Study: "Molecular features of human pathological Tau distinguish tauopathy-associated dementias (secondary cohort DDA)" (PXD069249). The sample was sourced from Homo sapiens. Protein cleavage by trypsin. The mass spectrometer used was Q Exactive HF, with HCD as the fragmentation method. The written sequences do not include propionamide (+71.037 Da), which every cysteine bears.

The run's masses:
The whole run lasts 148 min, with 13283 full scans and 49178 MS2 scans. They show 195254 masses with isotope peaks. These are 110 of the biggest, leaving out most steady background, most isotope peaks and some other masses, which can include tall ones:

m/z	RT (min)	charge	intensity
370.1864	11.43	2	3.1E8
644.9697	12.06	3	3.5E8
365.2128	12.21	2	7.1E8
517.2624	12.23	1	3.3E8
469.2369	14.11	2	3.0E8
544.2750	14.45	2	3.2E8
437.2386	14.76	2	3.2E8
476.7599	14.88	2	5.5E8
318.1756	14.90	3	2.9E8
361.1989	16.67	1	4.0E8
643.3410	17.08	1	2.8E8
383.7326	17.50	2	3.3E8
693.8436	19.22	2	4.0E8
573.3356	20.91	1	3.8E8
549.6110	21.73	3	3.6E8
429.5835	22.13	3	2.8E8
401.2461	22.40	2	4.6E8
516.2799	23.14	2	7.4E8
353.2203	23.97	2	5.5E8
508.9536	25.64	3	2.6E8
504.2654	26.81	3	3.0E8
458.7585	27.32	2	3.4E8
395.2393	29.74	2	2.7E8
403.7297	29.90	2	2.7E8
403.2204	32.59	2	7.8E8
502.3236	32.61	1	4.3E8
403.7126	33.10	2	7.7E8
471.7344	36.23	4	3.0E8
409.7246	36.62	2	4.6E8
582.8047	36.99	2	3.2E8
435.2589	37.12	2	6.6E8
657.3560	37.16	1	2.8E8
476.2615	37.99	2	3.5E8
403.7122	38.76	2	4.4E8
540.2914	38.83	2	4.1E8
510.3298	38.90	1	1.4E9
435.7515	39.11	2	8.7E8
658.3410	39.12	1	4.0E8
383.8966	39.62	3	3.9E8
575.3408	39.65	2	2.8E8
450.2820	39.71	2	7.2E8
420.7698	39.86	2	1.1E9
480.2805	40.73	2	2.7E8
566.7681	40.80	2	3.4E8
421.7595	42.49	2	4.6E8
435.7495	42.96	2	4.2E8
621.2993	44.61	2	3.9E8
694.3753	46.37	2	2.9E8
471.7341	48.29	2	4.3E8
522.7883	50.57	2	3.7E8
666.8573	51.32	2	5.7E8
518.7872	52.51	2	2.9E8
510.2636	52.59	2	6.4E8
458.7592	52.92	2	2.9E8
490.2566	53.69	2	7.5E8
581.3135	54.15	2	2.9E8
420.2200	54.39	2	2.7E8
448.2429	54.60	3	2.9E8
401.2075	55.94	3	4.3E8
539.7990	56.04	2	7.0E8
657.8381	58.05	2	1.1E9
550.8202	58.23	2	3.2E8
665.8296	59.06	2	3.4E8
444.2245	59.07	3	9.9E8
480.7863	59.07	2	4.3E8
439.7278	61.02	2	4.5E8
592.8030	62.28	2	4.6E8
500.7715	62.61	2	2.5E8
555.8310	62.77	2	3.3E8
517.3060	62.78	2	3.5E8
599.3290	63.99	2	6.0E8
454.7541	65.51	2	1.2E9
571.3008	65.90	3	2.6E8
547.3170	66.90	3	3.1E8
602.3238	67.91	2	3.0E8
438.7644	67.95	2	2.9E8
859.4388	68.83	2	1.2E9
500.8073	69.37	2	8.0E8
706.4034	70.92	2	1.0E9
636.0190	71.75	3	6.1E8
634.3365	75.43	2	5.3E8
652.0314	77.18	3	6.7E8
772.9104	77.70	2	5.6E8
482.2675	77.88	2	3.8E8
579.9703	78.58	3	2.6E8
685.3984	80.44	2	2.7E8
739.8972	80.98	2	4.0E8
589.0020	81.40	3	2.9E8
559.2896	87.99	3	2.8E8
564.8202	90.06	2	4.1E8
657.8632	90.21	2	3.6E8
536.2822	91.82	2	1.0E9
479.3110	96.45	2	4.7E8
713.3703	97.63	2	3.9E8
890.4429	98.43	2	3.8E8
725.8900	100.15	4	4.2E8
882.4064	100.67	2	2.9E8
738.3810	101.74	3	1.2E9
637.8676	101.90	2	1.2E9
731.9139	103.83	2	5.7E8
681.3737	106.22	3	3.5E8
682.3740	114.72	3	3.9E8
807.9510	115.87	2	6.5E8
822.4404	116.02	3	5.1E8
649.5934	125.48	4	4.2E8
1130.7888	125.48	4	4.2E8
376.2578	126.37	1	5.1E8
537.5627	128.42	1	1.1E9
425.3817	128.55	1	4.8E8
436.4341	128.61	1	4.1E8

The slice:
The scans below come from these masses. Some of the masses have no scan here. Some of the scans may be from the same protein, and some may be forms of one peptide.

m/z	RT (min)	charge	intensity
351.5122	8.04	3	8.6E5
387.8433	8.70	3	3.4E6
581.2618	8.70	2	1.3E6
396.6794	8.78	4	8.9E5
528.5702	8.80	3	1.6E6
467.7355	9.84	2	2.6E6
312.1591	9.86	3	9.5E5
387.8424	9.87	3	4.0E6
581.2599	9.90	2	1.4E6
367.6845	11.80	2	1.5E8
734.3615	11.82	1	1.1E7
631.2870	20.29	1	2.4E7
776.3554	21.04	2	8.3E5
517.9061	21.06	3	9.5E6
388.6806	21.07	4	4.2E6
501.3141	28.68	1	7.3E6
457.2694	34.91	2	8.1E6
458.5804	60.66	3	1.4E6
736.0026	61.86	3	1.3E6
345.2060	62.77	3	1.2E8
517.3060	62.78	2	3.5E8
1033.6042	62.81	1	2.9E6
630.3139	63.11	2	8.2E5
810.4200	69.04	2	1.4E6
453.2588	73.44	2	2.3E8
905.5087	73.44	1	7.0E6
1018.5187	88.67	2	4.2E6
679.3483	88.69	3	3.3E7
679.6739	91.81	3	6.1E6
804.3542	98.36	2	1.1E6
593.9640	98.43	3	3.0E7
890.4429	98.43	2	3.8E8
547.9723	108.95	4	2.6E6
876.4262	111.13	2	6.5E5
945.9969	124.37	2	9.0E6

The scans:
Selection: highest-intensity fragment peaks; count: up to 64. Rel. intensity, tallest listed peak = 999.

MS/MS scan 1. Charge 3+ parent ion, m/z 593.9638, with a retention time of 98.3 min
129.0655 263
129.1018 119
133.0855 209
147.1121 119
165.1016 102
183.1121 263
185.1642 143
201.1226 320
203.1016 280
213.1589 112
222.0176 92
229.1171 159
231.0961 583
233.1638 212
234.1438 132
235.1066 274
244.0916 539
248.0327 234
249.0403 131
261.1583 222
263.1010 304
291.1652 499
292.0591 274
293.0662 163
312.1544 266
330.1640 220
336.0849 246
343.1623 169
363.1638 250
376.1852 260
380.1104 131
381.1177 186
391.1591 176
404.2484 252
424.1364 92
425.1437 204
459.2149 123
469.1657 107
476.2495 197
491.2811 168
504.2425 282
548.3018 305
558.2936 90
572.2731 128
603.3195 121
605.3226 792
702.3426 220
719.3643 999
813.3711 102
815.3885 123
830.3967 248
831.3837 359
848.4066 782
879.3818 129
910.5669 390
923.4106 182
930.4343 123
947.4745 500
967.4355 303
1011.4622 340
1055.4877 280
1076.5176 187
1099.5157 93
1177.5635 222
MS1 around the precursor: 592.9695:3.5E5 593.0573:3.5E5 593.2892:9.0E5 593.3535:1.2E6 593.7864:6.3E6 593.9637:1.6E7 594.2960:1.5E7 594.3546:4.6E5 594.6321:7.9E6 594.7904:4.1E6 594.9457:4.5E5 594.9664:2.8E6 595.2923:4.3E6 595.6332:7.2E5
Fragment assignments: y(1) = 147.1121, y(2) = 234.1438, y(3) = 291.1652, y(4) = 404.2484, y(5) = 491.2811, y(6) = 548.3018, y(7) = 605.3226, y(8) = 719.3643, y(9) = 848.4066, y(10) = 947.4745, y(11) = 1076.5176, y(12) = 1177.5635, b(2) = 129.0655, b(3) = 244.0916, b(4) = 391.1591, b(5) = 504.2425, y(1)-H2O = 129.1018, y(8)-NH3 = 702.3426, y(9)-H2O = 830.3967, y(9)-NH3 = 831.3837, b(8)-H2O = 815.3885, a(4) = 363.1638, a(5) = 476.2495, VT-H2O internal = 183.1121, LV-CO internal = 185.1642, VT internal = 201.1226, TE-CO internal = 203.1016, LV internal = 213.1589, EV internal = 229.1171, TE internal = 231.0961, FL-CO internal = 233.1638, DF-CO internal = 235.1066, FL internal = 261.1583, DF internal = 263.1010, VTE-H2O internal = 312.1544, VTE internal = 330.1640, VEN internal = 343.1623, DFL internal = 376.1852
Ranked matches: {"GADFLVTEVENGGSLGSK": 0.99}
From: Pyruvate kinase PKM (PKM, P14618)

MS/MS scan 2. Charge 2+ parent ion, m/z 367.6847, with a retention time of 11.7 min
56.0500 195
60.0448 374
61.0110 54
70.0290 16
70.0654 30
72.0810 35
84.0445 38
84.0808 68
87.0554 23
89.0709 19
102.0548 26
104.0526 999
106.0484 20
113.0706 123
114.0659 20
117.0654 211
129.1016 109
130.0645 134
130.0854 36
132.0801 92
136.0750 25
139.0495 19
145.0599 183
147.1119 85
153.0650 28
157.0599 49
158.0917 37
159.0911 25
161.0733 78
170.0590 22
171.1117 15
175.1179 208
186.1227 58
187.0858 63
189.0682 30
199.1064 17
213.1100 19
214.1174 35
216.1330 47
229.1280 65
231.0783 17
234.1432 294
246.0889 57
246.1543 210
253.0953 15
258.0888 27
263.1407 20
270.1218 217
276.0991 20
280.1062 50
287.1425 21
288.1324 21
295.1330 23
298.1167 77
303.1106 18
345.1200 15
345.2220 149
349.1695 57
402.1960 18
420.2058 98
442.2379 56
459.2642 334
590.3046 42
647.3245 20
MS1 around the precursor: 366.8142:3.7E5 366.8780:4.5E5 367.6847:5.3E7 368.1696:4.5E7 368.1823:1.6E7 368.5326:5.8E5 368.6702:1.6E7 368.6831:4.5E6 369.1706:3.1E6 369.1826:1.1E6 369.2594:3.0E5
Fragment assignments: y(1) = 175.1179, y(2) = 246.1543, y(3) = 345.2220, y(4) = 459.2642, y(5) = 590.3046, y(6) = 647.3245, b(2) = 145.0599, b(3) = 276.0991, y(1)-NH3 = 158.0917, y(2)-NH3 = 229.1280, y(4)-NH3 = 442.2379, y(5)-NH3 2+ = 287.1425, b(3)-H2O = 258.0888, a(1) = 60.0448, a(2) = 117.0654, GM-CO internal = 161.0733, VA internal = 171.1117, NV-CO internal = 186.1227, GM internal = 189.0682, NV internal = 214.1174, MN internal = 246.0889, GMN internal = 303.1106, Imm-V = 72.0810, Imm-N = 87.0554, Imm-M = 104.0526
Ranked matches: {"SGMNVAR": 0.99}
From: Pyruvate kinase PKM (PKM, P14618)

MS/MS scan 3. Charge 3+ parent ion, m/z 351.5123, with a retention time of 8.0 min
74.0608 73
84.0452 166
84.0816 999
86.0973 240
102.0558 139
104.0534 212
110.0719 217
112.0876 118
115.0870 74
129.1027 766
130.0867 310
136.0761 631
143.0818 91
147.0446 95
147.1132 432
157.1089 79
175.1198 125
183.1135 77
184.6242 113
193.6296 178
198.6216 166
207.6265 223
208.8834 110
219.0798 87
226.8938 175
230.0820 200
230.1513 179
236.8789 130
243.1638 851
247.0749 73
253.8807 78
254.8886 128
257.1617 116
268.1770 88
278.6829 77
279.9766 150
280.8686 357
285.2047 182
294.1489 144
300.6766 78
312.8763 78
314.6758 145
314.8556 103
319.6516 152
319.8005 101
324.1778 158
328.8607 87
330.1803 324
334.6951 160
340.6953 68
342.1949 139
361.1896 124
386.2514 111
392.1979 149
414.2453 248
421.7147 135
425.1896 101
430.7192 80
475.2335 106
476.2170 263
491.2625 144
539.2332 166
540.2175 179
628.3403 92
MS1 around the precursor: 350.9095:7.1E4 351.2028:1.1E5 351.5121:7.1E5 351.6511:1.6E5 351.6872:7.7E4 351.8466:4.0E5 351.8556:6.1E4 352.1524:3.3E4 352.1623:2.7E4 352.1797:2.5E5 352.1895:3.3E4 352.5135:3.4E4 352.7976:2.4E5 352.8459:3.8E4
Fragment assignments: y(1) = 147.1132, y(1) 2+ = 74.0608, y(2) = 294.1489, y(3) = 425.1896, y(4) = 540.2175, b(2) = 285.2047, b(3) = 414.2453, b(3) 2+ = 207.6265, b(4) 2+ = 257.1617, b(5) = 628.3403, b(5) 2+ = 314.6758, y(1)-H2O = 129.1027, y(1)-NH3 = 130.0867, y(2)-CH4SO = 230.1513, y(3)-CH4SO = 361.1896, y(4)-CH4SO = 476.2170, b(2)-NH3 = 268.1770, b(3)-H2O 2+ = 198.6216, a(3) = 386.2514, prec-CH4SO 3+ = 330.1803, Imm-E-H2O = 84.0452, Imm-K-NH3 = 84.0816, Imm-E = 102.0558, Imm-M = 104.0534, Imm-R-NH3 = 112.0876
Ranked matches: {"RKEVDMM(ox)K": 0.90, "RKEVDM(ox)MK": 0.05}
The peaks do not settle the modification site.
From: N(G),N(G)-dimethylarginine dimethylaminohydrolase 1 (DDAH1, O94760)

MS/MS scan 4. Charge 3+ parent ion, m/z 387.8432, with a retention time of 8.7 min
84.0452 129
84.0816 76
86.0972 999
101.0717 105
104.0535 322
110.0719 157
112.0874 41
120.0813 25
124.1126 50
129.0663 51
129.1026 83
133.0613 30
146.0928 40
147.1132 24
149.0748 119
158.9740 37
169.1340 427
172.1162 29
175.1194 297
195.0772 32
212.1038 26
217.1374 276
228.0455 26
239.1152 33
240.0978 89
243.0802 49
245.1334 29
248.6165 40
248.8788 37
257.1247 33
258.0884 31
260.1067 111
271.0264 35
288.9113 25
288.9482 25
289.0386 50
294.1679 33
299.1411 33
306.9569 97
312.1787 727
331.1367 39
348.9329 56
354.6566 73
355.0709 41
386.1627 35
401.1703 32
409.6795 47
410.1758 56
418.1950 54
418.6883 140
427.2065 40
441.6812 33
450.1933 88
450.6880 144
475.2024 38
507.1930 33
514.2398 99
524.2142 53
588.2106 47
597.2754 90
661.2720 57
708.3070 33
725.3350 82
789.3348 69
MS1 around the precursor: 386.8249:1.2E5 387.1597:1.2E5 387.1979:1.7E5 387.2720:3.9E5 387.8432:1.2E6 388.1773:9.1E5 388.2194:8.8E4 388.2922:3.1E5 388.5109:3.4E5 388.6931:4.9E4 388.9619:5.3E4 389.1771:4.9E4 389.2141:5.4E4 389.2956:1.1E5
Fragment assignments: y(1) = 175.1194, y(2) = 312.1787, y(3) = 427.2065, y(4) = 514.2398, y(5) = 661.2720, y(5) 2+ = 331.1367, y(6) = 789.3348, b(2) = 245.1334, y(2)-H2O = 294.1679, y(3)-NH3 = 410.1758, y(4)-H2O 2+ = 248.6165, y(5)-CH4SO = 597.2754, y(5)-CH4SO 2+ = 299.1411, y(6)-CH4SO = 725.3350, y(6)-H2O 2+ = 386.1627, y(7)-H2O 2+ = 450.1933, y(7)-NH3 2+ = 450.6880, a(2) = 217.1374, QQ internal = 257.1247, MQ internal = 260.1067, Imm-Q-NH3 = 84.0452, Imm-L/I = 86.0972, Imm-Q = 101.0717, Imm-M = 104.0535, Imm-H = 110.0719, Imm-R-NH3 = 112.0874
Ranked matches: {"IMQQM(ox)SDHR": 0.99}
From: N(G),N(G)-dimethylarginine dimethylaminohydrolase 1 (DDAH1, O94760)

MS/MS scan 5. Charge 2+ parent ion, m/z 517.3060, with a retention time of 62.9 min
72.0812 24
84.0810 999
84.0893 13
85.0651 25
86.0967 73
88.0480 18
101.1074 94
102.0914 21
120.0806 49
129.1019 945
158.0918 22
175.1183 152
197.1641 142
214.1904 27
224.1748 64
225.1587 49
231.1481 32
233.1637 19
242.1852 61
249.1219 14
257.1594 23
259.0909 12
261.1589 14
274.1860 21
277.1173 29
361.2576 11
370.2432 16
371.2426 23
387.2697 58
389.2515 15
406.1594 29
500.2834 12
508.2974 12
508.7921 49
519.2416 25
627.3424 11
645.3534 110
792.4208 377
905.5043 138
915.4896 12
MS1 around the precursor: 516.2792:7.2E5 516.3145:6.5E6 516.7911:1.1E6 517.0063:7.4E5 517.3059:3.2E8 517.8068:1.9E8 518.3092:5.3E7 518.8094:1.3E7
Fragment assignments: y(1) = 175.1183, y(2) = 274.1860, y(3) = 387.2697, y(5) = 645.3534, y(6) = 792.4208, y(7) = 905.5043, b(2) = 242.1852, b(3) = 389.2515, y(1)-NH3 = 158.0918, y(2)-NH3 = 257.1594, y(3)-NH3 = 370.2432, y(5)-H2O = 627.3424, b(2)-H2O = 224.1748, b(2)-NH3 = 225.1587, b(3)-H2O = 371.2426, b(4)-H2O = 500.2834, a(1) = 101.1074, a(2) = 214.1904, a(3) = 361.2576, prec-H2O 2+ = 508.2974, prec-NH3 2+ = 508.7921, FEE internal = 406.1594, LFEE internal = 519.2416, Imm-V = 72.0812, Imm-K-NH3 = 84.0810, Imm-L/I = 86.0967, Imm-F = 120.0806
Ranked matches: {"KLFEELVR": 0.99}
From: a variant or close relative of Pyruvate kinase PKM (PKM, P14618)

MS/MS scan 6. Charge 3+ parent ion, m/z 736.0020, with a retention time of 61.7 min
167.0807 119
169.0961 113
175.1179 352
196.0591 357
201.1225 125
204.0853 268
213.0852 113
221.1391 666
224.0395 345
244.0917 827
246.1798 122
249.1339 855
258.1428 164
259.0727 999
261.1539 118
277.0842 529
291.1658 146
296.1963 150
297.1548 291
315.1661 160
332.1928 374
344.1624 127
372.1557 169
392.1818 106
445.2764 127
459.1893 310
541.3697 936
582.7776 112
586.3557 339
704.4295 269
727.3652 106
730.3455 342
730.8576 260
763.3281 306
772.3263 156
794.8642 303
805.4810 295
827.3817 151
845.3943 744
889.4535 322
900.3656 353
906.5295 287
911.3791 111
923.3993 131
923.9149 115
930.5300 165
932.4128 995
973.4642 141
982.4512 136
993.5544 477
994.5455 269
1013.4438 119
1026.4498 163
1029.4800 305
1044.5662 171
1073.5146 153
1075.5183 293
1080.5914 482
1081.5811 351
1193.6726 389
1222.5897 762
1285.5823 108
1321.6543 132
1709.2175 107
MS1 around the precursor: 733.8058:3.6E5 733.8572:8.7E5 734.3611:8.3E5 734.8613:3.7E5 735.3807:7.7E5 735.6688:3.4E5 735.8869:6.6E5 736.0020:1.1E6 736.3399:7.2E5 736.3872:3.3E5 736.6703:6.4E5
Fragment assignments: y(6) = 763.3281, y(8) = 973.4642, y(12) 2+ = 730.3455, y(13) 2+ = 794.8642, y(14) 2+ = 845.3943, y(15) 2+ = 932.4128, b(3) = 244.0917, y(2)-H2O = 258.1428, y(15)-H2O 2+ = 923.3993, y(15)-NH3 2+ = 923.9149
Ranked matches: {"GDAVCTESGWRPLPSCEEK": 0.90}
From: Complement factor H (CFH, P08603)
Probable second peptide in the scan: EM(ox)LSSTTYPVVVK, charge 2, m/z 735.38; its peaks: y(2) = 246.1798, b(2) = 277.0842, y(5) = 541.3697, y(6) = 704.4295, y(7) = 805.4810, y(8) = 906.5295, y(9) = 993.5544, y(10) = 1080.5914, y(11) = 1193.6726

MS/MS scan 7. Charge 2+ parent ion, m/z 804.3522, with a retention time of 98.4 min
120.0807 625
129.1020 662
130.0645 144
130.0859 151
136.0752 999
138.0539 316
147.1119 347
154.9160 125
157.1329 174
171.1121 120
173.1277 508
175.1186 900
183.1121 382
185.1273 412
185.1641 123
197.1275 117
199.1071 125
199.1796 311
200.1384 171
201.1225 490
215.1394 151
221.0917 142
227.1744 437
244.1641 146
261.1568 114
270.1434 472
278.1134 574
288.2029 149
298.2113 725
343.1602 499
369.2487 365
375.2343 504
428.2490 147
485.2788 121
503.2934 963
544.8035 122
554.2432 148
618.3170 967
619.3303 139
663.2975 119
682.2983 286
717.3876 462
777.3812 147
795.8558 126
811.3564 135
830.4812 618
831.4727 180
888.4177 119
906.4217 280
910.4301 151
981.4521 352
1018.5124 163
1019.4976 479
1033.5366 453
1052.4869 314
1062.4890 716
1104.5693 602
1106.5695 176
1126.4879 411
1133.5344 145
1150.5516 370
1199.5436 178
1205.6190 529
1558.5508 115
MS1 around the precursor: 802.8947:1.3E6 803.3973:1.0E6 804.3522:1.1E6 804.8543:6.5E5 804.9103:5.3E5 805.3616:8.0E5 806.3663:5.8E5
Fragment assignments: y(1) = 147.1119, y(4) = 554.2432, y(6) = 682.2983, y(7) = 811.3564, y(8) = 910.4301, y(9) = 981.4521, y(10) = 1052.4869, y(11) = 1199.5436, b(2) = 221.0917, b(3) = 278.1134, y(1)-H2O = 129.1020, y(1)-NH3 = 130.0859, prec-NH3 2+ = 795.8558, Imm-F = 120.0807, Imm-Y = 136.0752
Ranked matches: {"YGGMFAAVEGAYEN(deam)K": 0.70, "other": 0.30}
From: Isoform LCRMP-1 of Dihydropyrimidinase-related protein 1 (CRMP1, Q14194-2), if the peptide is right

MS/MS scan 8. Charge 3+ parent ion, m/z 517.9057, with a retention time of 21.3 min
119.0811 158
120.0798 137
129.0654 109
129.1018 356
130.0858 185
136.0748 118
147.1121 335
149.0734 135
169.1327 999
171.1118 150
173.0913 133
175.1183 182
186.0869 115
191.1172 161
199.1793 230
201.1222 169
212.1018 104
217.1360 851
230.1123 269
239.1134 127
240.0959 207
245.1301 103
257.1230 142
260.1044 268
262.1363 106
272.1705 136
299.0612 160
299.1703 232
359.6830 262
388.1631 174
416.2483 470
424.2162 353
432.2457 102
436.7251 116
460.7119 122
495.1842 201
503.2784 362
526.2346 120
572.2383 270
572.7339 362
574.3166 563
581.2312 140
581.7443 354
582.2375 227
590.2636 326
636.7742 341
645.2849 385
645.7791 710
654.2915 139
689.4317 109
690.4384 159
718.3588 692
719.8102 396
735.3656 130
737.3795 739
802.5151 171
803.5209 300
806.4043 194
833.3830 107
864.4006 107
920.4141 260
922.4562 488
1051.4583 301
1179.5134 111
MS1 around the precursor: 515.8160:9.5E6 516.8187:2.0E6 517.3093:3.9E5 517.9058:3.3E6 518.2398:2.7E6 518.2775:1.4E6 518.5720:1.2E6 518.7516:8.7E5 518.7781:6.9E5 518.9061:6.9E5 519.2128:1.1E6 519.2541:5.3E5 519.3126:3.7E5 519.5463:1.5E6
Relative to scan 4, this peptide measures about 390.19 Da heavier. Recurring here: scan 4's b(2). Moved by the same mass, divided by the ion's charge: scan 4's y(5) to 1051.4583 (y(8) here), y(5) 2+ to 526.2346 (y(8) 2+ here), y(6) to 1179.5134 (y(9) here).
Fragment assignments: y(1) = 147.1121, y(2) = 262.1363, y(5) = 718.3588, y(5) 2+ = 359.6830, y(6) = 833.3830, y(7) = 920.4141, y(7) 2+ = 460.7119, y(8) = 1051.4583, y(8) 2+ = 526.2346, y(9) = 1179.5134, y(9) 2+ = 590.2636, y(10) 2+ = 654.2915, y(11) 2+ = 719.8102, b(2) = 245.1301, b(10) 2+ = 645.7791, y(1)-H2O = 129.1018, y(1)-NH3 = 130.0858, y(9)-NH3 2+ = 581.7443, y(10)-H2O 2+ = 645.2849, b(10)-H2O 2+ = 636.7742, a(2) = 217.1360, MQQ internal = 388.1631, Imm-Y = 136.0748
Ranked matches: {"IMQQMSDHRYDK": 0.99}
From: N(G),N(G)-dimethylarginine dimethylaminohydrolase 1 (DDAH1, O94760)
Probable second peptide in the scan: LGQYASPTAK, charge 2, m/z 518.28; its peaks: b(2) = 171.1118, b(3) = 299.1703, y(4) = 416.2483, y(5) = 503.2784, y(6) = 574.3166, y(7) = 737.3795, y(9) = 922.4562

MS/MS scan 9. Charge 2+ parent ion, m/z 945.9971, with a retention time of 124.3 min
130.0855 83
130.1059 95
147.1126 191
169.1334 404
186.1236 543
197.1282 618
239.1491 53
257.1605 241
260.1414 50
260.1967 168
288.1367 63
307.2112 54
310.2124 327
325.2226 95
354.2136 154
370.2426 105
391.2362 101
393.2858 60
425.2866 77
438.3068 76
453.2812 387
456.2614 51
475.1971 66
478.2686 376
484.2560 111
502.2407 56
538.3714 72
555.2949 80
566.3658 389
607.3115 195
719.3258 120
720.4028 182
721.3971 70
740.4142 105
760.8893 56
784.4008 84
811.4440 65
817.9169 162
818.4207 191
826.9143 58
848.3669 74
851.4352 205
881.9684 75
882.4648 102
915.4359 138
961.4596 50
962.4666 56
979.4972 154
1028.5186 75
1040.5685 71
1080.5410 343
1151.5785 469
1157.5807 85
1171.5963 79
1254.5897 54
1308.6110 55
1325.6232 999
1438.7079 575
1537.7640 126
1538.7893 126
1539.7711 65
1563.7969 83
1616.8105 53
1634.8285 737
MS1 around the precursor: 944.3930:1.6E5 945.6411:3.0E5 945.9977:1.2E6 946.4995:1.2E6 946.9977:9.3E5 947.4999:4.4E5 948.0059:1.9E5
Fragment assignments: y(1) = 147.1126, y(2) = 260.1967, y(3) = 391.2362, y(4) = 478.2686, y(5) = 607.3115, y(7) = 851.4352, y(8) = 979.4972, y(9) = 1080.5410, y(10) = 1151.5785, y(11) = 1325.6232, y(12) = 1438.7079, y(13) = 1537.7640, y(14) = 1634.8285, y(14) 2+ = 817.9169, y(15) 2+ = 881.9684, b(3) = 257.1605, b(4) = 354.2136, b(5) = 453.2812, b(6) = 566.3658, b(7) = 740.4142, b(8) = 811.4440, b(11) = 1171.5963, y(1)-NH3 = 130.0855, y(8)-NH3 = 962.4666, y(14)-H2O = 1616.8105, b(3)-H2O = 239.1491, a(5) = 425.2866, a(6) = 538.3714, PV-CO internal = 169.1334, GK internal = 186.1236, PV internal = 197.1282, IC-CO internal = 260.1414, IC internal = 288.1367, PVI internal = 310.2124, KPV internal = 325.2226, KPVI internal = 438.3068, CATQ internal = 475.1971, PVIC internal = 484.2560, PVICA internal = 555.2949, y(14) 2+ isotope = 818.4207, y(15) 2+ isotope = 882.4648
Ranked matches: {"AGKPVICATQMLESMIK": 0.99}
From: Pyruvate kinase PKM (PKM, P14618)

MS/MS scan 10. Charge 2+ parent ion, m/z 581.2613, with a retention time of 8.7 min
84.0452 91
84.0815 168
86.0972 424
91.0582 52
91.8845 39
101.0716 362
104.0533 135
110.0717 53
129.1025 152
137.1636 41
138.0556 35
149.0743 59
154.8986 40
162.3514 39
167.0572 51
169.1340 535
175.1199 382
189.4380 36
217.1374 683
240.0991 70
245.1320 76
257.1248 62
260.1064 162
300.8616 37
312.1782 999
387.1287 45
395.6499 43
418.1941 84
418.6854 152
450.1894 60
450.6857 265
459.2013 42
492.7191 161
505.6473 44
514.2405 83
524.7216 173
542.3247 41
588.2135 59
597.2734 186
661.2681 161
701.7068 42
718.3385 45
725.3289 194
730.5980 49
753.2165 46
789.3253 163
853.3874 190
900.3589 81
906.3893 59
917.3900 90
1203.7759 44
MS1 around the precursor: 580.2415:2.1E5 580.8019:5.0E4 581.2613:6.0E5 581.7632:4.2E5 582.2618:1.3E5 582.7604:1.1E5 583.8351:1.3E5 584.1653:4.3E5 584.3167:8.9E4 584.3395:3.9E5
The same neutral mass as scan 4, in a different charge state and at about the same time. The peaks in common include that scan's b(2), y(1), y(2), y(4), y(5) and y(6).
Fragment assignments: y(1) = 175.1199, y(2) = 312.1782, y(4) = 514.2405, y(5) = 661.2681, y(6) = 789.3253, y(7) = 917.3900, y(7) 2+ = 459.2013, y(8) 2+ = 524.7216, b(2) = 245.1320, y(5)-CH4SO = 597.2734, y(6)-CH4SO = 725.3289, y(7)-CH4SO = 853.3874, y(7)-NH3 = 900.3589, y(7)-H2O 2+ = 450.1894, y(7)-NH3 2+ = 450.6857, y(8)-CH4SO 2+ = 492.7191, a(2) = 217.1374, QQ internal = 257.1248, MQ internal = 260.1064, Imm-Q-NH3 = 84.0452, Imm-L/I = 86.0972, Imm-Q = 101.0716, Imm-M = 104.0533, Imm-H = 110.0717
Ranked matches: {"IMQQM(ox)SDHR": 0.99}
From: N(G),N(G)-dimethylarginine dimethylaminohydrolase 1 (DDAH1, O94760)

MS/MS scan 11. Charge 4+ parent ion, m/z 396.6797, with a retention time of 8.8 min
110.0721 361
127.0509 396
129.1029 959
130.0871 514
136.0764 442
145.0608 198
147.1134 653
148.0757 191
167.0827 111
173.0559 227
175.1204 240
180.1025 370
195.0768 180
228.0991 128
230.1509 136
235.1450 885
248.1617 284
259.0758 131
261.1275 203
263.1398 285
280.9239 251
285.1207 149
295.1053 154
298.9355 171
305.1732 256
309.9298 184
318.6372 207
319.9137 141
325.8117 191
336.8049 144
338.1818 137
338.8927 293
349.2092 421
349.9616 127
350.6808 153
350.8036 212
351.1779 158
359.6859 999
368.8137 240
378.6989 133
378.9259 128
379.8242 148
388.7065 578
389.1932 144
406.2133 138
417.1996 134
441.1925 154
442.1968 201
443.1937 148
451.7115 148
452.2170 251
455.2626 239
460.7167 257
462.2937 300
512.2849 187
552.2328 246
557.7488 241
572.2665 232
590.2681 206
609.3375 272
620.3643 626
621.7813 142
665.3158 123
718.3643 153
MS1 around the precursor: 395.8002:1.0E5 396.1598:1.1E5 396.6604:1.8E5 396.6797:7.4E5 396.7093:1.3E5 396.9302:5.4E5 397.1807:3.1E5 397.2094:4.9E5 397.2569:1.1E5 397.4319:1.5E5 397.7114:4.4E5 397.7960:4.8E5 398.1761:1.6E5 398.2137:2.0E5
Against scan 8, this peptide measures about 31.99 Da heavier. Recurring here: that scan's y(1), y(5), y(5) 2+ and y(7) 2+.
Fragment assignments: y(1) = 147.1134, y(5) = 718.3643, y(5) 2+ = 359.6859, y(6) 2+ = 417.1996, y(7) 2+ = 460.7167, b(2) = 261.1275, y(1)-H2O = 129.1029, y(1)-NH3 = 130.0871, y(5)-H2O 2+ = 350.6808, y(7)-H2O 2+ = 451.7115, Imm-H = 110.0721, Imm-Y = 136.0764
Ranked matches: {"IM(ox)QQM(ox)SDHRYDK": 0.90}
From: N(G),N(G)-dimethylarginine dimethylaminohydrolase 1 (DDAH1, O94760)

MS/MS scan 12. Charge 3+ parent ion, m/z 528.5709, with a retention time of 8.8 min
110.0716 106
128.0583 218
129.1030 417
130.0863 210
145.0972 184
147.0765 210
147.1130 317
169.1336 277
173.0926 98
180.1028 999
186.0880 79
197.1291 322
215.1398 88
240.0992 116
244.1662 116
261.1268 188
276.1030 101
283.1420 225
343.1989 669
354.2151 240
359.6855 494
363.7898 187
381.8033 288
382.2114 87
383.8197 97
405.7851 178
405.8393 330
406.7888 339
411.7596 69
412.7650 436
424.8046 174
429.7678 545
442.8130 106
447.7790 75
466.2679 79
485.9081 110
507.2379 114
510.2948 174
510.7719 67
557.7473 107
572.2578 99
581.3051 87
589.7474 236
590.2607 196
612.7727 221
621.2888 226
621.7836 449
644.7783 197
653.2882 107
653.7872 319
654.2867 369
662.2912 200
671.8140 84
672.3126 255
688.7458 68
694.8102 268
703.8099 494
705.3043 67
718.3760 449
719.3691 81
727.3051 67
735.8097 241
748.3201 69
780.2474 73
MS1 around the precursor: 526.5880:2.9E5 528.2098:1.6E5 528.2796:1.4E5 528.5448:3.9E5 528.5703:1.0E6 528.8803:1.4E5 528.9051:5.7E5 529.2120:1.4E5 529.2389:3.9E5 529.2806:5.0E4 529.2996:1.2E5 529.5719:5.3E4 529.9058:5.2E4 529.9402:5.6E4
The same neutral mass as scan 11, in a different charge state and at about the same time. The peaks in common include that scan's b(2), y(1) and y(5) 2+.
Fragment assignments: y(1) = 147.1130, y(4) = 581.3051, y(5) 2+ = 359.6855, y(10) 2+ = 662.2912, y(11) 2+ = 735.8097, b(2) = 261.1268, y(1)-H2O = 129.1030, y(1)-NH3 = 130.0863, y(9)-NH3 2+ = 589.7474, y(10)-H2O 2+ = 653.2882, y(11)-CH4SO 2+ = 703.8099, b(2)-CH4SO = 197.1291, prec-CH4SO 3+ = 507.2379, DHRY internal = 572.2578, Imm-H = 110.0716
Ranked matches: {"IM(ox)QQM(ox)SDHRYDK": 0.90}
From: N(G),N(G)-dimethylarginine dimethylaminohydrolase 1 (DDAH1, O94760)

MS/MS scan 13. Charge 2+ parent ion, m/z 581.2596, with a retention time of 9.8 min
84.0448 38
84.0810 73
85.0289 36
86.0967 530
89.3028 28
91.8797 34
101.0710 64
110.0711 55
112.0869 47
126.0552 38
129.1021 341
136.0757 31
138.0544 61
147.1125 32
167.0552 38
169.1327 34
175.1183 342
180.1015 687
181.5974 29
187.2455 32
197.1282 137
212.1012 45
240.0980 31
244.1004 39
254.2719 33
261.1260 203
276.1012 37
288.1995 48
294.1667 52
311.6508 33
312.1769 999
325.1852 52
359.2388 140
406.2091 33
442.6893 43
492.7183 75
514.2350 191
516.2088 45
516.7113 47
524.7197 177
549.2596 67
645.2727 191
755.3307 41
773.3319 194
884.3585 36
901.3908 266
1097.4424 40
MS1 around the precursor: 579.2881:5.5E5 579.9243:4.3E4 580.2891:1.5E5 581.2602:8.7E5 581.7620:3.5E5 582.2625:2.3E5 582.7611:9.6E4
The same neutral mass as scan 4, in a different charge state. A modification may sit on another residue here, which would move the fragments between the two sites. Recurring here: that scan's y(1), y(2) and y(4).
Fragment assignments: y(1) = 175.1183, y(2) = 312.1769, y(4) = 514.2350, y(5) = 645.2727, y(6) = 773.3319, y(7) = 901.3908, y(8) 2+ = 524.7197, b(2) = 261.1260, y(2)-H2O = 294.1667, y(7)-NH3 = 884.3585, y(7)-NH3 2+ = 442.6893, y(8)-CH4SO 2+ = 492.7183, y(8)-NH3 2+ = 516.2088, b(2)-CH4SO = 197.1282, b(3)-CH4SO = 325.1852, prec-CH4SO 2+ = 549.2596, M(ox)Q internal = 276.1012, Imm-Q-NH3 = 84.0448, Imm-L/I = 86.0967, Imm-Q = 101.0710, Imm-H = 110.0711, Imm-R-NH3 = 112.0869, y(8)-NH3 2+ isotope = 516.7113
Ranked matches: {"IM(ox)QQMSDHR": 0.99}
From: N(G),N(G)-dimethylarginine dimethylaminohydrolase 1 (DDAH1, O94760)

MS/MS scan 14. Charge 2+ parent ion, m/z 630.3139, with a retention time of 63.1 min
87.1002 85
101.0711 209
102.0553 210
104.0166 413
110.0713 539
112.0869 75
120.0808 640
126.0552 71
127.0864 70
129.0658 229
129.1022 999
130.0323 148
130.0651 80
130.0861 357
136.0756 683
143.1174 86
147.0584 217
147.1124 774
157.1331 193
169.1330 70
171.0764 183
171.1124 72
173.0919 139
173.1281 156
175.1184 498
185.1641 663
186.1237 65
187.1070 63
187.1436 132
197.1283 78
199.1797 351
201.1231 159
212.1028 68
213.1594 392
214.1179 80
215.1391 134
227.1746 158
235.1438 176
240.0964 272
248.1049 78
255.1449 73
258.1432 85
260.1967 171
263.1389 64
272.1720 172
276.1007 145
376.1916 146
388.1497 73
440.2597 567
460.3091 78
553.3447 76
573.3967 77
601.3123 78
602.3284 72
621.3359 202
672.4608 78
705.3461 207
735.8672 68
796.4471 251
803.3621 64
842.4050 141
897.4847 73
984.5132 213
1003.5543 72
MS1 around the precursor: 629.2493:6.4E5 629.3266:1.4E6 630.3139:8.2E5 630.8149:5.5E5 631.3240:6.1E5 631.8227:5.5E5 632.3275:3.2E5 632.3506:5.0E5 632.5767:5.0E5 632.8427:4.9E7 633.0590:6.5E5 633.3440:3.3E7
Fragment assignments: y(1) = 175.1184, y(2) = 272.1720, y(4) = 440.2597, y(5) = 553.3447, y(7) = 796.4471, y(8) = 897.4847, y(9) = 984.5132, b(2) = 276.1007, y(2)-NH3 = 255.1449, a(1) = 147.0584, a(2) = 248.1049, Imm-R-NH3 = 112.0869
Ranked matches: {"CTSTGWIPAPR": 0.99}
From: Complement factor H (CFH, P08603)

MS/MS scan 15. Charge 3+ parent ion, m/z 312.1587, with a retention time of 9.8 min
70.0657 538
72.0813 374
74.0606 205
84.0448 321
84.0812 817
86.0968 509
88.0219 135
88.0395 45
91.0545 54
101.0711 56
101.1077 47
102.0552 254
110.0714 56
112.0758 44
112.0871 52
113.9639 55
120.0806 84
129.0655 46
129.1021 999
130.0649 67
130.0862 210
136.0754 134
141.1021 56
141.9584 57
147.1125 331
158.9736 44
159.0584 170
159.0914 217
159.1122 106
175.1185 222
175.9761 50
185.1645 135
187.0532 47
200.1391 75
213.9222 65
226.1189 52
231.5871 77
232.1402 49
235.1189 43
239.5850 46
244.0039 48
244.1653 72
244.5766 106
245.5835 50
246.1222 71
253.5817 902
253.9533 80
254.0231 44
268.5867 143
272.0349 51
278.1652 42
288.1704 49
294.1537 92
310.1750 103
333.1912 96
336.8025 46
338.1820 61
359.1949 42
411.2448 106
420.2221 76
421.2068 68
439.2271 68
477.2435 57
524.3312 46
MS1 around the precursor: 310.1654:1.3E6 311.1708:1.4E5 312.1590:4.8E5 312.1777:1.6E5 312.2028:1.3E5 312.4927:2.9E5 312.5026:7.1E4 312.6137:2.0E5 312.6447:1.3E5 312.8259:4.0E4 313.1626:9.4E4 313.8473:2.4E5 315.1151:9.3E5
Fragment assignments: y(1) = 147.1125, y(1) 2+ = 74.0606, y(2) = 333.1912, y(3) = 420.2221, y(4) = 477.2435, b(2) = 200.1391, y(1)-H2O = 129.1021, y(1)-NH3 = 130.0862, Imm-E-H2O = 84.0448, Imm-K-NH3 = 84.0812, Imm-K = 101.1077, Imm-E = 102.0552, Imm-W = 159.0914
Ranked matches: {"AKEEGSWK": 0.90}
From: Sodium/potassium-transporting ATPase subunit beta-1 (ATP1B1, P05026)

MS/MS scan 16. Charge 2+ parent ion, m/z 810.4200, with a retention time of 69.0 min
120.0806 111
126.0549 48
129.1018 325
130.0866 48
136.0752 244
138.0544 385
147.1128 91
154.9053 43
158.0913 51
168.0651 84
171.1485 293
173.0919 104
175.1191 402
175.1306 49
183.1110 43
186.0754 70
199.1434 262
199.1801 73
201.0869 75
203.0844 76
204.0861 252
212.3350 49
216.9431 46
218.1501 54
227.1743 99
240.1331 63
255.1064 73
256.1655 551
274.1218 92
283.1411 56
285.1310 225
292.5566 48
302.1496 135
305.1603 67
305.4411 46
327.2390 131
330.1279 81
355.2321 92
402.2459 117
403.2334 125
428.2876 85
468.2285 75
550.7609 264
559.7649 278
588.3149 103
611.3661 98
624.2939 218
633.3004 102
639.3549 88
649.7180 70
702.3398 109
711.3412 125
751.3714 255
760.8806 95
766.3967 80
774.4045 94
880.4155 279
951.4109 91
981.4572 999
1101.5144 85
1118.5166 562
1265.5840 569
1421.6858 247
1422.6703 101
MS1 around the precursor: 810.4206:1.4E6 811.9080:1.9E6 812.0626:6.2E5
Fragment assignments: y(1) = 175.1191, y(3) = 402.2459, y(5) = 588.3149, y(6) = 751.3714, y(7) = 880.4155, y(8) = 981.4572, y(9) = 1118.5166, y(9) 2+ = 559.7649, y(10) = 1265.5840, y(10) 2+ = 633.3004, y(12) = 1421.6858, y(12) 2+ = 711.3412, y(13) 2+ = 760.8806, b(2) = 199.1434, b(3) = 256.1655, b(4) = 355.2321, b(6) = 639.3549, y(1)-NH3 = 158.0913, y(9)-NH3 = 1101.5144, y(9)-H2O 2+ = 550.7609, y(10)-H2O 2+ = 624.2939, y(12)-H2O 2+ = 702.3398, a(2) = 171.1485, a(4) = 327.2390, a(6) = 611.3661, VGVF internal = 403.2334, Imm-F = 120.0806, Imm-Y = 136.0752
Ranked matches: {"VVGVFHTEYGELNR": 0.90}
From: Protein NipSnap homolog 3B (NIPSNAP3B, Q9BS92)

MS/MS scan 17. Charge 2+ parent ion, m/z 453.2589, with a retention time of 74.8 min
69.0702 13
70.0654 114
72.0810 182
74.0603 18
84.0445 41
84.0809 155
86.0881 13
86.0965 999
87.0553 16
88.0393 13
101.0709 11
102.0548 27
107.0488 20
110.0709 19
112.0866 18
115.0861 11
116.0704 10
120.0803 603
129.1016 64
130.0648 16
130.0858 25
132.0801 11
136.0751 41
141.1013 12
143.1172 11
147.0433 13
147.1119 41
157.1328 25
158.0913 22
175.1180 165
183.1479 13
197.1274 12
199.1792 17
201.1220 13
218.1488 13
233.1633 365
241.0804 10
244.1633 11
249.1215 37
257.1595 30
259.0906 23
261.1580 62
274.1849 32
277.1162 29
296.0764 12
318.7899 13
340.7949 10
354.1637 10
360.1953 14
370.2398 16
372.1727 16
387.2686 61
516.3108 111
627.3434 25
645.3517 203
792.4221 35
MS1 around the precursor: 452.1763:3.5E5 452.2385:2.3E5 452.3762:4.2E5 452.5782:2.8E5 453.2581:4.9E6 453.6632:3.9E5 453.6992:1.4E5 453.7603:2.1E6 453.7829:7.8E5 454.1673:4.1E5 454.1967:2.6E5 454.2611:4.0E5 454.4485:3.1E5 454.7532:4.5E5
Against scan 5, this peptide measures about 128.09 Da lighter. Recurring here: scan 5's y(1), y(2), y(3), y(5) and y(6). Moved by the same mass: scan 5's b(3) to 261.1580 (b(2) here).
Fragment assignments: y(1) = 175.1180, y(2) = 274.1849, y(3) = 387.2686, y(4) = 516.3108, y(5) = 645.3517, y(6) = 792.4221, b(2) = 261.1580, y(1)-NH3 = 158.0913, y(2)-NH3 = 257.1595, y(3)-NH3 = 370.2398, y(5)-H2O = 627.3434, a(2) = 233.1633, EE-H2O internal = 241.0804, FE-CO internal = 249.1215, EE internal = 259.0906, FE internal = 277.1162, EEL-H2O internal = 354.1637, EEL internal = 372.1727, Imm-V = 72.0810, Imm-E-H2O = 84.0445, Imm-L/I = 86.0965, Imm-E = 102.0548, Imm-R-NH3 = 112.0866, Imm-F = 120.0803
Ranked matches: {"LFEELVR": 0.99}
From: a variant or close relative of Pyruvate kinase PKM (PKM, P14618)

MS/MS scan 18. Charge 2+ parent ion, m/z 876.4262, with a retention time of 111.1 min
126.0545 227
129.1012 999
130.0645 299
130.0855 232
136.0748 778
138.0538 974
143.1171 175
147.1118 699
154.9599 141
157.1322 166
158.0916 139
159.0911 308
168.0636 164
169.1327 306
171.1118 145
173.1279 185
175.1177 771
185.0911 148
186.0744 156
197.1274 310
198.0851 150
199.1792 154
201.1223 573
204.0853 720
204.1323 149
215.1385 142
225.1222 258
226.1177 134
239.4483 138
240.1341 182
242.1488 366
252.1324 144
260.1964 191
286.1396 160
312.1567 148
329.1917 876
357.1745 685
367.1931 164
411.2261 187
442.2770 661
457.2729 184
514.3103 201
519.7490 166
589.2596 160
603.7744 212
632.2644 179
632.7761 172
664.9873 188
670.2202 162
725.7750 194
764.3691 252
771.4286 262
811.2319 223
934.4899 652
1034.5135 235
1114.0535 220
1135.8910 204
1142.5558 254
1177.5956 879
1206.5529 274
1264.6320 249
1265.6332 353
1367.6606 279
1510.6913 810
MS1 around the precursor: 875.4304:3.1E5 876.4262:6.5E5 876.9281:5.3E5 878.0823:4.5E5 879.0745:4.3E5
Fragment assignments: y(1) = 175.1177, y(3) = 329.1917, y(4) = 442.2770, y(7) = 771.4286, y(8) = 934.4899, y(10) = 1177.5956, y(11) = 1264.6320, y(13) = 1510.6913, b(2) = 242.1488, b(3) = 357.1745, b(6) = 632.2644, y(1)-NH3 = 158.0916, b(2)-NH3 = 225.1222, Imm-Y = 136.0748, Imm-W = 159.0911, y(11) isotope = 1265.6332
Ranked matches: {"IQDMSGWYLTDLPGR": 0.99}
From: Laminin subunit alpha-2 (LAMA2, P24043)

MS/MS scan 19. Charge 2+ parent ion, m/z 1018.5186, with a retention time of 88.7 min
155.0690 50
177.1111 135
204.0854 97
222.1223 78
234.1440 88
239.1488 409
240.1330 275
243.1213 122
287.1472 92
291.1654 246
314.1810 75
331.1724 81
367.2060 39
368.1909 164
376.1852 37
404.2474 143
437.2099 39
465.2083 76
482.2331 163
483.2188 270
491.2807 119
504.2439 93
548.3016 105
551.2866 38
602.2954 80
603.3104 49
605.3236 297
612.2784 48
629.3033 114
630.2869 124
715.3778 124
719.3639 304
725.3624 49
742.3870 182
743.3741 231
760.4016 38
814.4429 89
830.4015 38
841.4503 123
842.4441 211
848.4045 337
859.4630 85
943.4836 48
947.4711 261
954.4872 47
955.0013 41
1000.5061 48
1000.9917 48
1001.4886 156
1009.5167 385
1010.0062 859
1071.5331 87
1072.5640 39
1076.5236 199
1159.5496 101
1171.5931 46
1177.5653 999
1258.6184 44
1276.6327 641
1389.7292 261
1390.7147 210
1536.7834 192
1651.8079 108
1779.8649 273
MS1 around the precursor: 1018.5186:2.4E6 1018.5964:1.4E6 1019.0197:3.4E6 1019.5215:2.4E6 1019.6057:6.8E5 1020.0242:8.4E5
Relative to scan 1, this peptide measures about 256.15 Da heavier. Shared peaks include that scan's y(5), y(6), y(7), y(8), y(9), y(10), y(11) and y(12). Shifted by that mass: scan 1's b(5) to 760.4016 (b(7) here).
Fragment assignments: y(2) = 234.1440, y(3) = 291.1654, y(4) = 404.2474, y(5) = 491.2807, y(6) = 548.3016, y(7) = 605.3236, y(8) = 719.3639, y(9) = 848.4045, y(10) = 947.4711, y(11) = 1076.5236, y(12) = 1177.5653, y(13) = 1276.6327, y(14) = 1389.7292, y(15) = 1536.7834, y(16) = 1651.8079, y(18) = 1779.8649, y(19) 2+ = 954.4872, b(3) = 314.1810, b(7) = 760.4016, b(8) = 859.4630, y(9)-H2O = 830.4015, y(12)-H2O = 1159.5496, y(13)-H2O = 1258.6184, b(2)-H2O = 239.1488, b(2)-NH3 = 240.1330, b(4)-H2O = 367.2060, b(4)-NH3 = 368.1909, b(5)-H2O = 482.2331, b(5)-NH3 = 483.2188, b(6)-H2O = 629.3033, b(6)-NH3 = 630.2869, b(7)-H2O = 742.3870, b(7)-NH3 = 743.3741, b(8)-H2O = 841.4503, b(8)-NH3 = 842.4441, b(9)-NH3 = 943.4836, b(10)-H2O = 1071.5331, b(11)-NH3 = 1171.5931, prec-H2O 2+ = 1009.5167, prec-NH3 2+ = 1010.0062, DFL internal = 376.1852
Ranked matches: {"QKGADFLVTEVENGGSLGSK": 0.99}
From: Pyruvate kinase PKM (PKM, P14618)

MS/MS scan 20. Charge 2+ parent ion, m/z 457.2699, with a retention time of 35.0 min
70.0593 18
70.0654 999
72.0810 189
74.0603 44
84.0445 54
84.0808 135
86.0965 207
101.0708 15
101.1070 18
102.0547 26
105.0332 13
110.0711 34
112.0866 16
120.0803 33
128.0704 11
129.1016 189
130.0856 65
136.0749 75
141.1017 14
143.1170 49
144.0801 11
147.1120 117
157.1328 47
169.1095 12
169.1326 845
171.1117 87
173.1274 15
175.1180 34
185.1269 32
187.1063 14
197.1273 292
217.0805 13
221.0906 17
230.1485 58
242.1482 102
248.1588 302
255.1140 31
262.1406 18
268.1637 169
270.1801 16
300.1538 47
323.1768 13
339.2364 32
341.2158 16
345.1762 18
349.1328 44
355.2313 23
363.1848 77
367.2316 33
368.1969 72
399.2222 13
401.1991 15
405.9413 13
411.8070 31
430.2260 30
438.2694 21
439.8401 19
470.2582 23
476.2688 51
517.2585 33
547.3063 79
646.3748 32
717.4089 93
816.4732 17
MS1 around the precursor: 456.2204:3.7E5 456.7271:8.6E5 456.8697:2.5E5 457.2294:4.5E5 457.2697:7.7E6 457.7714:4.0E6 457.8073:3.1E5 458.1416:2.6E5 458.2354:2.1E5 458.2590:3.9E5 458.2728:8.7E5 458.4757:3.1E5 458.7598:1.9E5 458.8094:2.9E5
Fragment assignments: y(1) = 147.1120, y(2) = 248.1588, y(3) = 363.1848, y(4) = 476.2688, y(5) = 547.3063, y(6) = 646.3748, y(7) = 717.4089, y(8) = 816.4732, b(2) = 197.1273, b(3) = 268.1637, b(4) = 367.2316, b(5) = 438.2694, y(1)-H2O = 129.1016, y(1)-NH3 = 130.0856, y(2)-H2O = 230.1485, y(3)-H2O = 345.1762, a(2) = 169.1326, a(4) = 339.2364, VA-CO internal = 143.1170, AL-CO internal = 157.1328, VA internal = 171.1117, AL internal = 185.1269, DT internal = 217.0805, AVA internal = 242.1482, VAV internal = 270.1801, ALD internal = 300.1538, VAVA internal = 341.2158, AVAL internal = 355.2313, VALD internal = 399.2222, ALDT internal = 401.1991, Imm-P = 70.0654, Imm-V = 72.0810, Imm-T = 74.0603, Imm-K-NH3 = 84.0808, Imm-L/I = 86.0965, Imm-K = 101.1070
Ranked matches: {"PVAVALDTK": 0.90}
From: Pyruvate kinase PKM (PKM, P14618)

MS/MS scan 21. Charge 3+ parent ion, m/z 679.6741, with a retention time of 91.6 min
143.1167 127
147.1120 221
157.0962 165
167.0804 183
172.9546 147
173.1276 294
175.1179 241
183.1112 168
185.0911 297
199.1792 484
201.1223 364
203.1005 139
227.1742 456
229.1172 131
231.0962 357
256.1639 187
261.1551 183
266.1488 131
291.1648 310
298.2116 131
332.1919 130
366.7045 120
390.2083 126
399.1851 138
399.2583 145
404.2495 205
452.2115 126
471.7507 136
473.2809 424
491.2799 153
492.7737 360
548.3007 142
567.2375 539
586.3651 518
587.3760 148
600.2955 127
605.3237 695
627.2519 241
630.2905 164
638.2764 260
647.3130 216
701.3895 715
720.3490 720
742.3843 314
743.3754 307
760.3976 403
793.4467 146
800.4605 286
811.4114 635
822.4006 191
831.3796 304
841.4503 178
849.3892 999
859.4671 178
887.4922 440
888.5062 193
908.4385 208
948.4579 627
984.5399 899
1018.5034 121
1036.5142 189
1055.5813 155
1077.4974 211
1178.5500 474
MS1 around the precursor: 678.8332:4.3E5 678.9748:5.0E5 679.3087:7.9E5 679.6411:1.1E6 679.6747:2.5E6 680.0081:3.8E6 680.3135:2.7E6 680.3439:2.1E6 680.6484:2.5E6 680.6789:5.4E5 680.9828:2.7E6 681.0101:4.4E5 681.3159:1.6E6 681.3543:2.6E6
Against scan 19, the neutral mass is about 0.98 Da heavier. The peaks in common include that scan's b(7), b(8), y(3), y(4), y(5), y(6) and y(7). Shifted by that mass: that scan's y(8) to 720.3490, y(9) to 849.3892, y(10) to 948.4579, y(11) to 1077.4974, y(12) to 1178.5500.
Fragment assignments: y(1) = 147.1120, y(3) = 291.1648, y(4) = 404.2495, y(5) = 491.2799, y(6) = 548.3007, y(7) = 605.3237, y(8) = 720.3490, y(9) = 849.3892, y(10) = 948.4579, y(11) = 1077.4974, y(12) = 1178.5500, b(6) = 647.3130, b(7) = 760.3976, b(8) = 859.4671, y(9)-H2O = 831.3796, b(6)-NH3 = 630.2905, b(7)-H2O = 742.3843, b(7)-NH3 = 743.3754, b(8)-H2O = 841.4503, b(9)-H2O 2+ = 471.7507
Ranked matches: {"QKGADFLVTEVEN(deam)GGSLGSK": 0.99}
From: Pyruvate kinase PKM (PKM, P14618)

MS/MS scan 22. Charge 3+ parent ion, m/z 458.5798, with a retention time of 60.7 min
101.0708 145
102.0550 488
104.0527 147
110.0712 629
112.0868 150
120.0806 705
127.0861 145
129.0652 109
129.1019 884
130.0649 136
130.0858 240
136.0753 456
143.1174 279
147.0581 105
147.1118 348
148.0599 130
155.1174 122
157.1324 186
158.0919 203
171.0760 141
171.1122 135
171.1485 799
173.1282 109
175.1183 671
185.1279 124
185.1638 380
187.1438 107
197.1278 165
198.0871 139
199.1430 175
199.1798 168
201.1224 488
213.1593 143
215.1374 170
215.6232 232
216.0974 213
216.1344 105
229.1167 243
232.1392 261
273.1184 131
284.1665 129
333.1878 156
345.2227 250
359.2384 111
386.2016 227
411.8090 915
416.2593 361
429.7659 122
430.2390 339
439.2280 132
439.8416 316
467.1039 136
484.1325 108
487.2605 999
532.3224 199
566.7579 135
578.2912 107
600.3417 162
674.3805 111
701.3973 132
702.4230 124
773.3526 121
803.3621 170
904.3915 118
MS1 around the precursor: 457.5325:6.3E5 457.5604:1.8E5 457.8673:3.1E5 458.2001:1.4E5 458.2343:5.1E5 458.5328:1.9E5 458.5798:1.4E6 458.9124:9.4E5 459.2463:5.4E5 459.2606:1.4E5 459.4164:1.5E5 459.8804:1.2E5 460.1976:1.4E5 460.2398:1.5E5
Fragment assignments: y(1) = 175.1183, y(3) = 333.1878, y(4) = 430.2390, y(4) 2+ = 215.6232, y(5) = 487.2605, y(6) = 600.3417, y(7) = 701.3973, b(2) = 216.0974, b(3) = 273.1184, b(4) = 386.2016, y(1)-NH3 = 158.0919, b(2)-H2O = 198.0871, Imm-R-NH3 = 112.0868
Ranked matches: {"NTGIICTIGPASR": 0.99}
From: Pyruvate kinase PKM (PKM, P14618)

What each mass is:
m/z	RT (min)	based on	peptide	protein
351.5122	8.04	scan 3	RKEVDMM(ox)K (site uncertain)	DDAH1
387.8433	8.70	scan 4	IMQQM(ox)SDHR	DDAH1
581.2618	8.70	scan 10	IMQQM(ox)SDHR	DDAH1
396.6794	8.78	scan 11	IM(ox)QQM(ox)SDHRYDK	DDAH1
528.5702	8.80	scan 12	IM(ox)QQM(ox)SDHRYDK	DDAH1
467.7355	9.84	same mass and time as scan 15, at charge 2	AKEEGSWK	ATP1B1
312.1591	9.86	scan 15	AKEEGSWK	ATP1B1
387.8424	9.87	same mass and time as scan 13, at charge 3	IM(ox)QQMSDHR	DDAH1
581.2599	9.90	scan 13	IM(ox)QQMSDHR	DDAH1
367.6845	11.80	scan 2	SGMNVAR	PKM
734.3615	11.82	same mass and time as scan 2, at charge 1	SGMNVAR	PKM
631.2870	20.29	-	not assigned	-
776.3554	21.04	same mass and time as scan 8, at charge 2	IMQQMSDHRYDK	DDAH1
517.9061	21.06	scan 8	IMQQMSDHRYDK	DDAH1
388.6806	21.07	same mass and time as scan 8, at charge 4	IMQQMSDHRYDK	DDAH1
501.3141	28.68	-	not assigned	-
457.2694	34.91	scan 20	PVAVALDTK	PKM
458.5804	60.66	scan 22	NTGIICTIGPASR	PKM
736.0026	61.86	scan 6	GDAVCTESGWRPLPSCEEK	CFH
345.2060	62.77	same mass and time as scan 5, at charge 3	KLFEELVR	a variant or close relative of PKM
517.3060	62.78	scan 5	KLFEELVR	a variant or close relative of PKM
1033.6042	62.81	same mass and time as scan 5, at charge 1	KLFEELVR	a variant or close relative of PKM
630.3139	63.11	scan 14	CTSTGWIPAPR	CFH
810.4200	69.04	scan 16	VVGVFHTEYGELNR	NIPSNAP3B
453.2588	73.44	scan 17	LFEELVR	a variant or close relative of PKM
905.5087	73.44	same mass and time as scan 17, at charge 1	LFEELVR	a variant or close relative of PKM
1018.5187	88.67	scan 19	QKGADFLVTEVENGGSLGSK	PKM
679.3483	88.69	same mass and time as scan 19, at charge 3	QKGADFLVTEVENGGSLGSK	PKM
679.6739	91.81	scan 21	QKGADFLVTEVEN(deam)GGSLGSK	PKM
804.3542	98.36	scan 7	YGGMFAAVEGAYEN(deam)K (uncertain)	CRMP1, if the peptide is right
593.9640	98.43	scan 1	GADFLVTEVENGGSLGSK	PKM
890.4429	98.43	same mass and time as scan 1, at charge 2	GADFLVTEVENGGSLGSK	PKM
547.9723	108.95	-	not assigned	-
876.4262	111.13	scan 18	IQDMSGWYLTDLPGR	LAMA2
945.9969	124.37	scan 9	AGKPVICATQMLESMIK	PKM

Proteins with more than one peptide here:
- Scans 1, 2, 5, 9, 17, 19, 20, 21 and 22: 8 peptides of Pyruvate kinase PKM (PKM, P14618) or of its close relatives.
- Scans 3, 4, 8, 10, 11, 12 and 13: 3 peptides of N(G),N(G)-dimethylarginine dimethylaminohydrolase 1 (DDAH1, O94760). These scans cover residues 99-106 and 200-211 of its 285 residues.
- Scans 6 and 14: 2 peptides of Complement factor H (CFH, P08603). These scans cover residues 247-265 and 309-319 of its 1231 residues.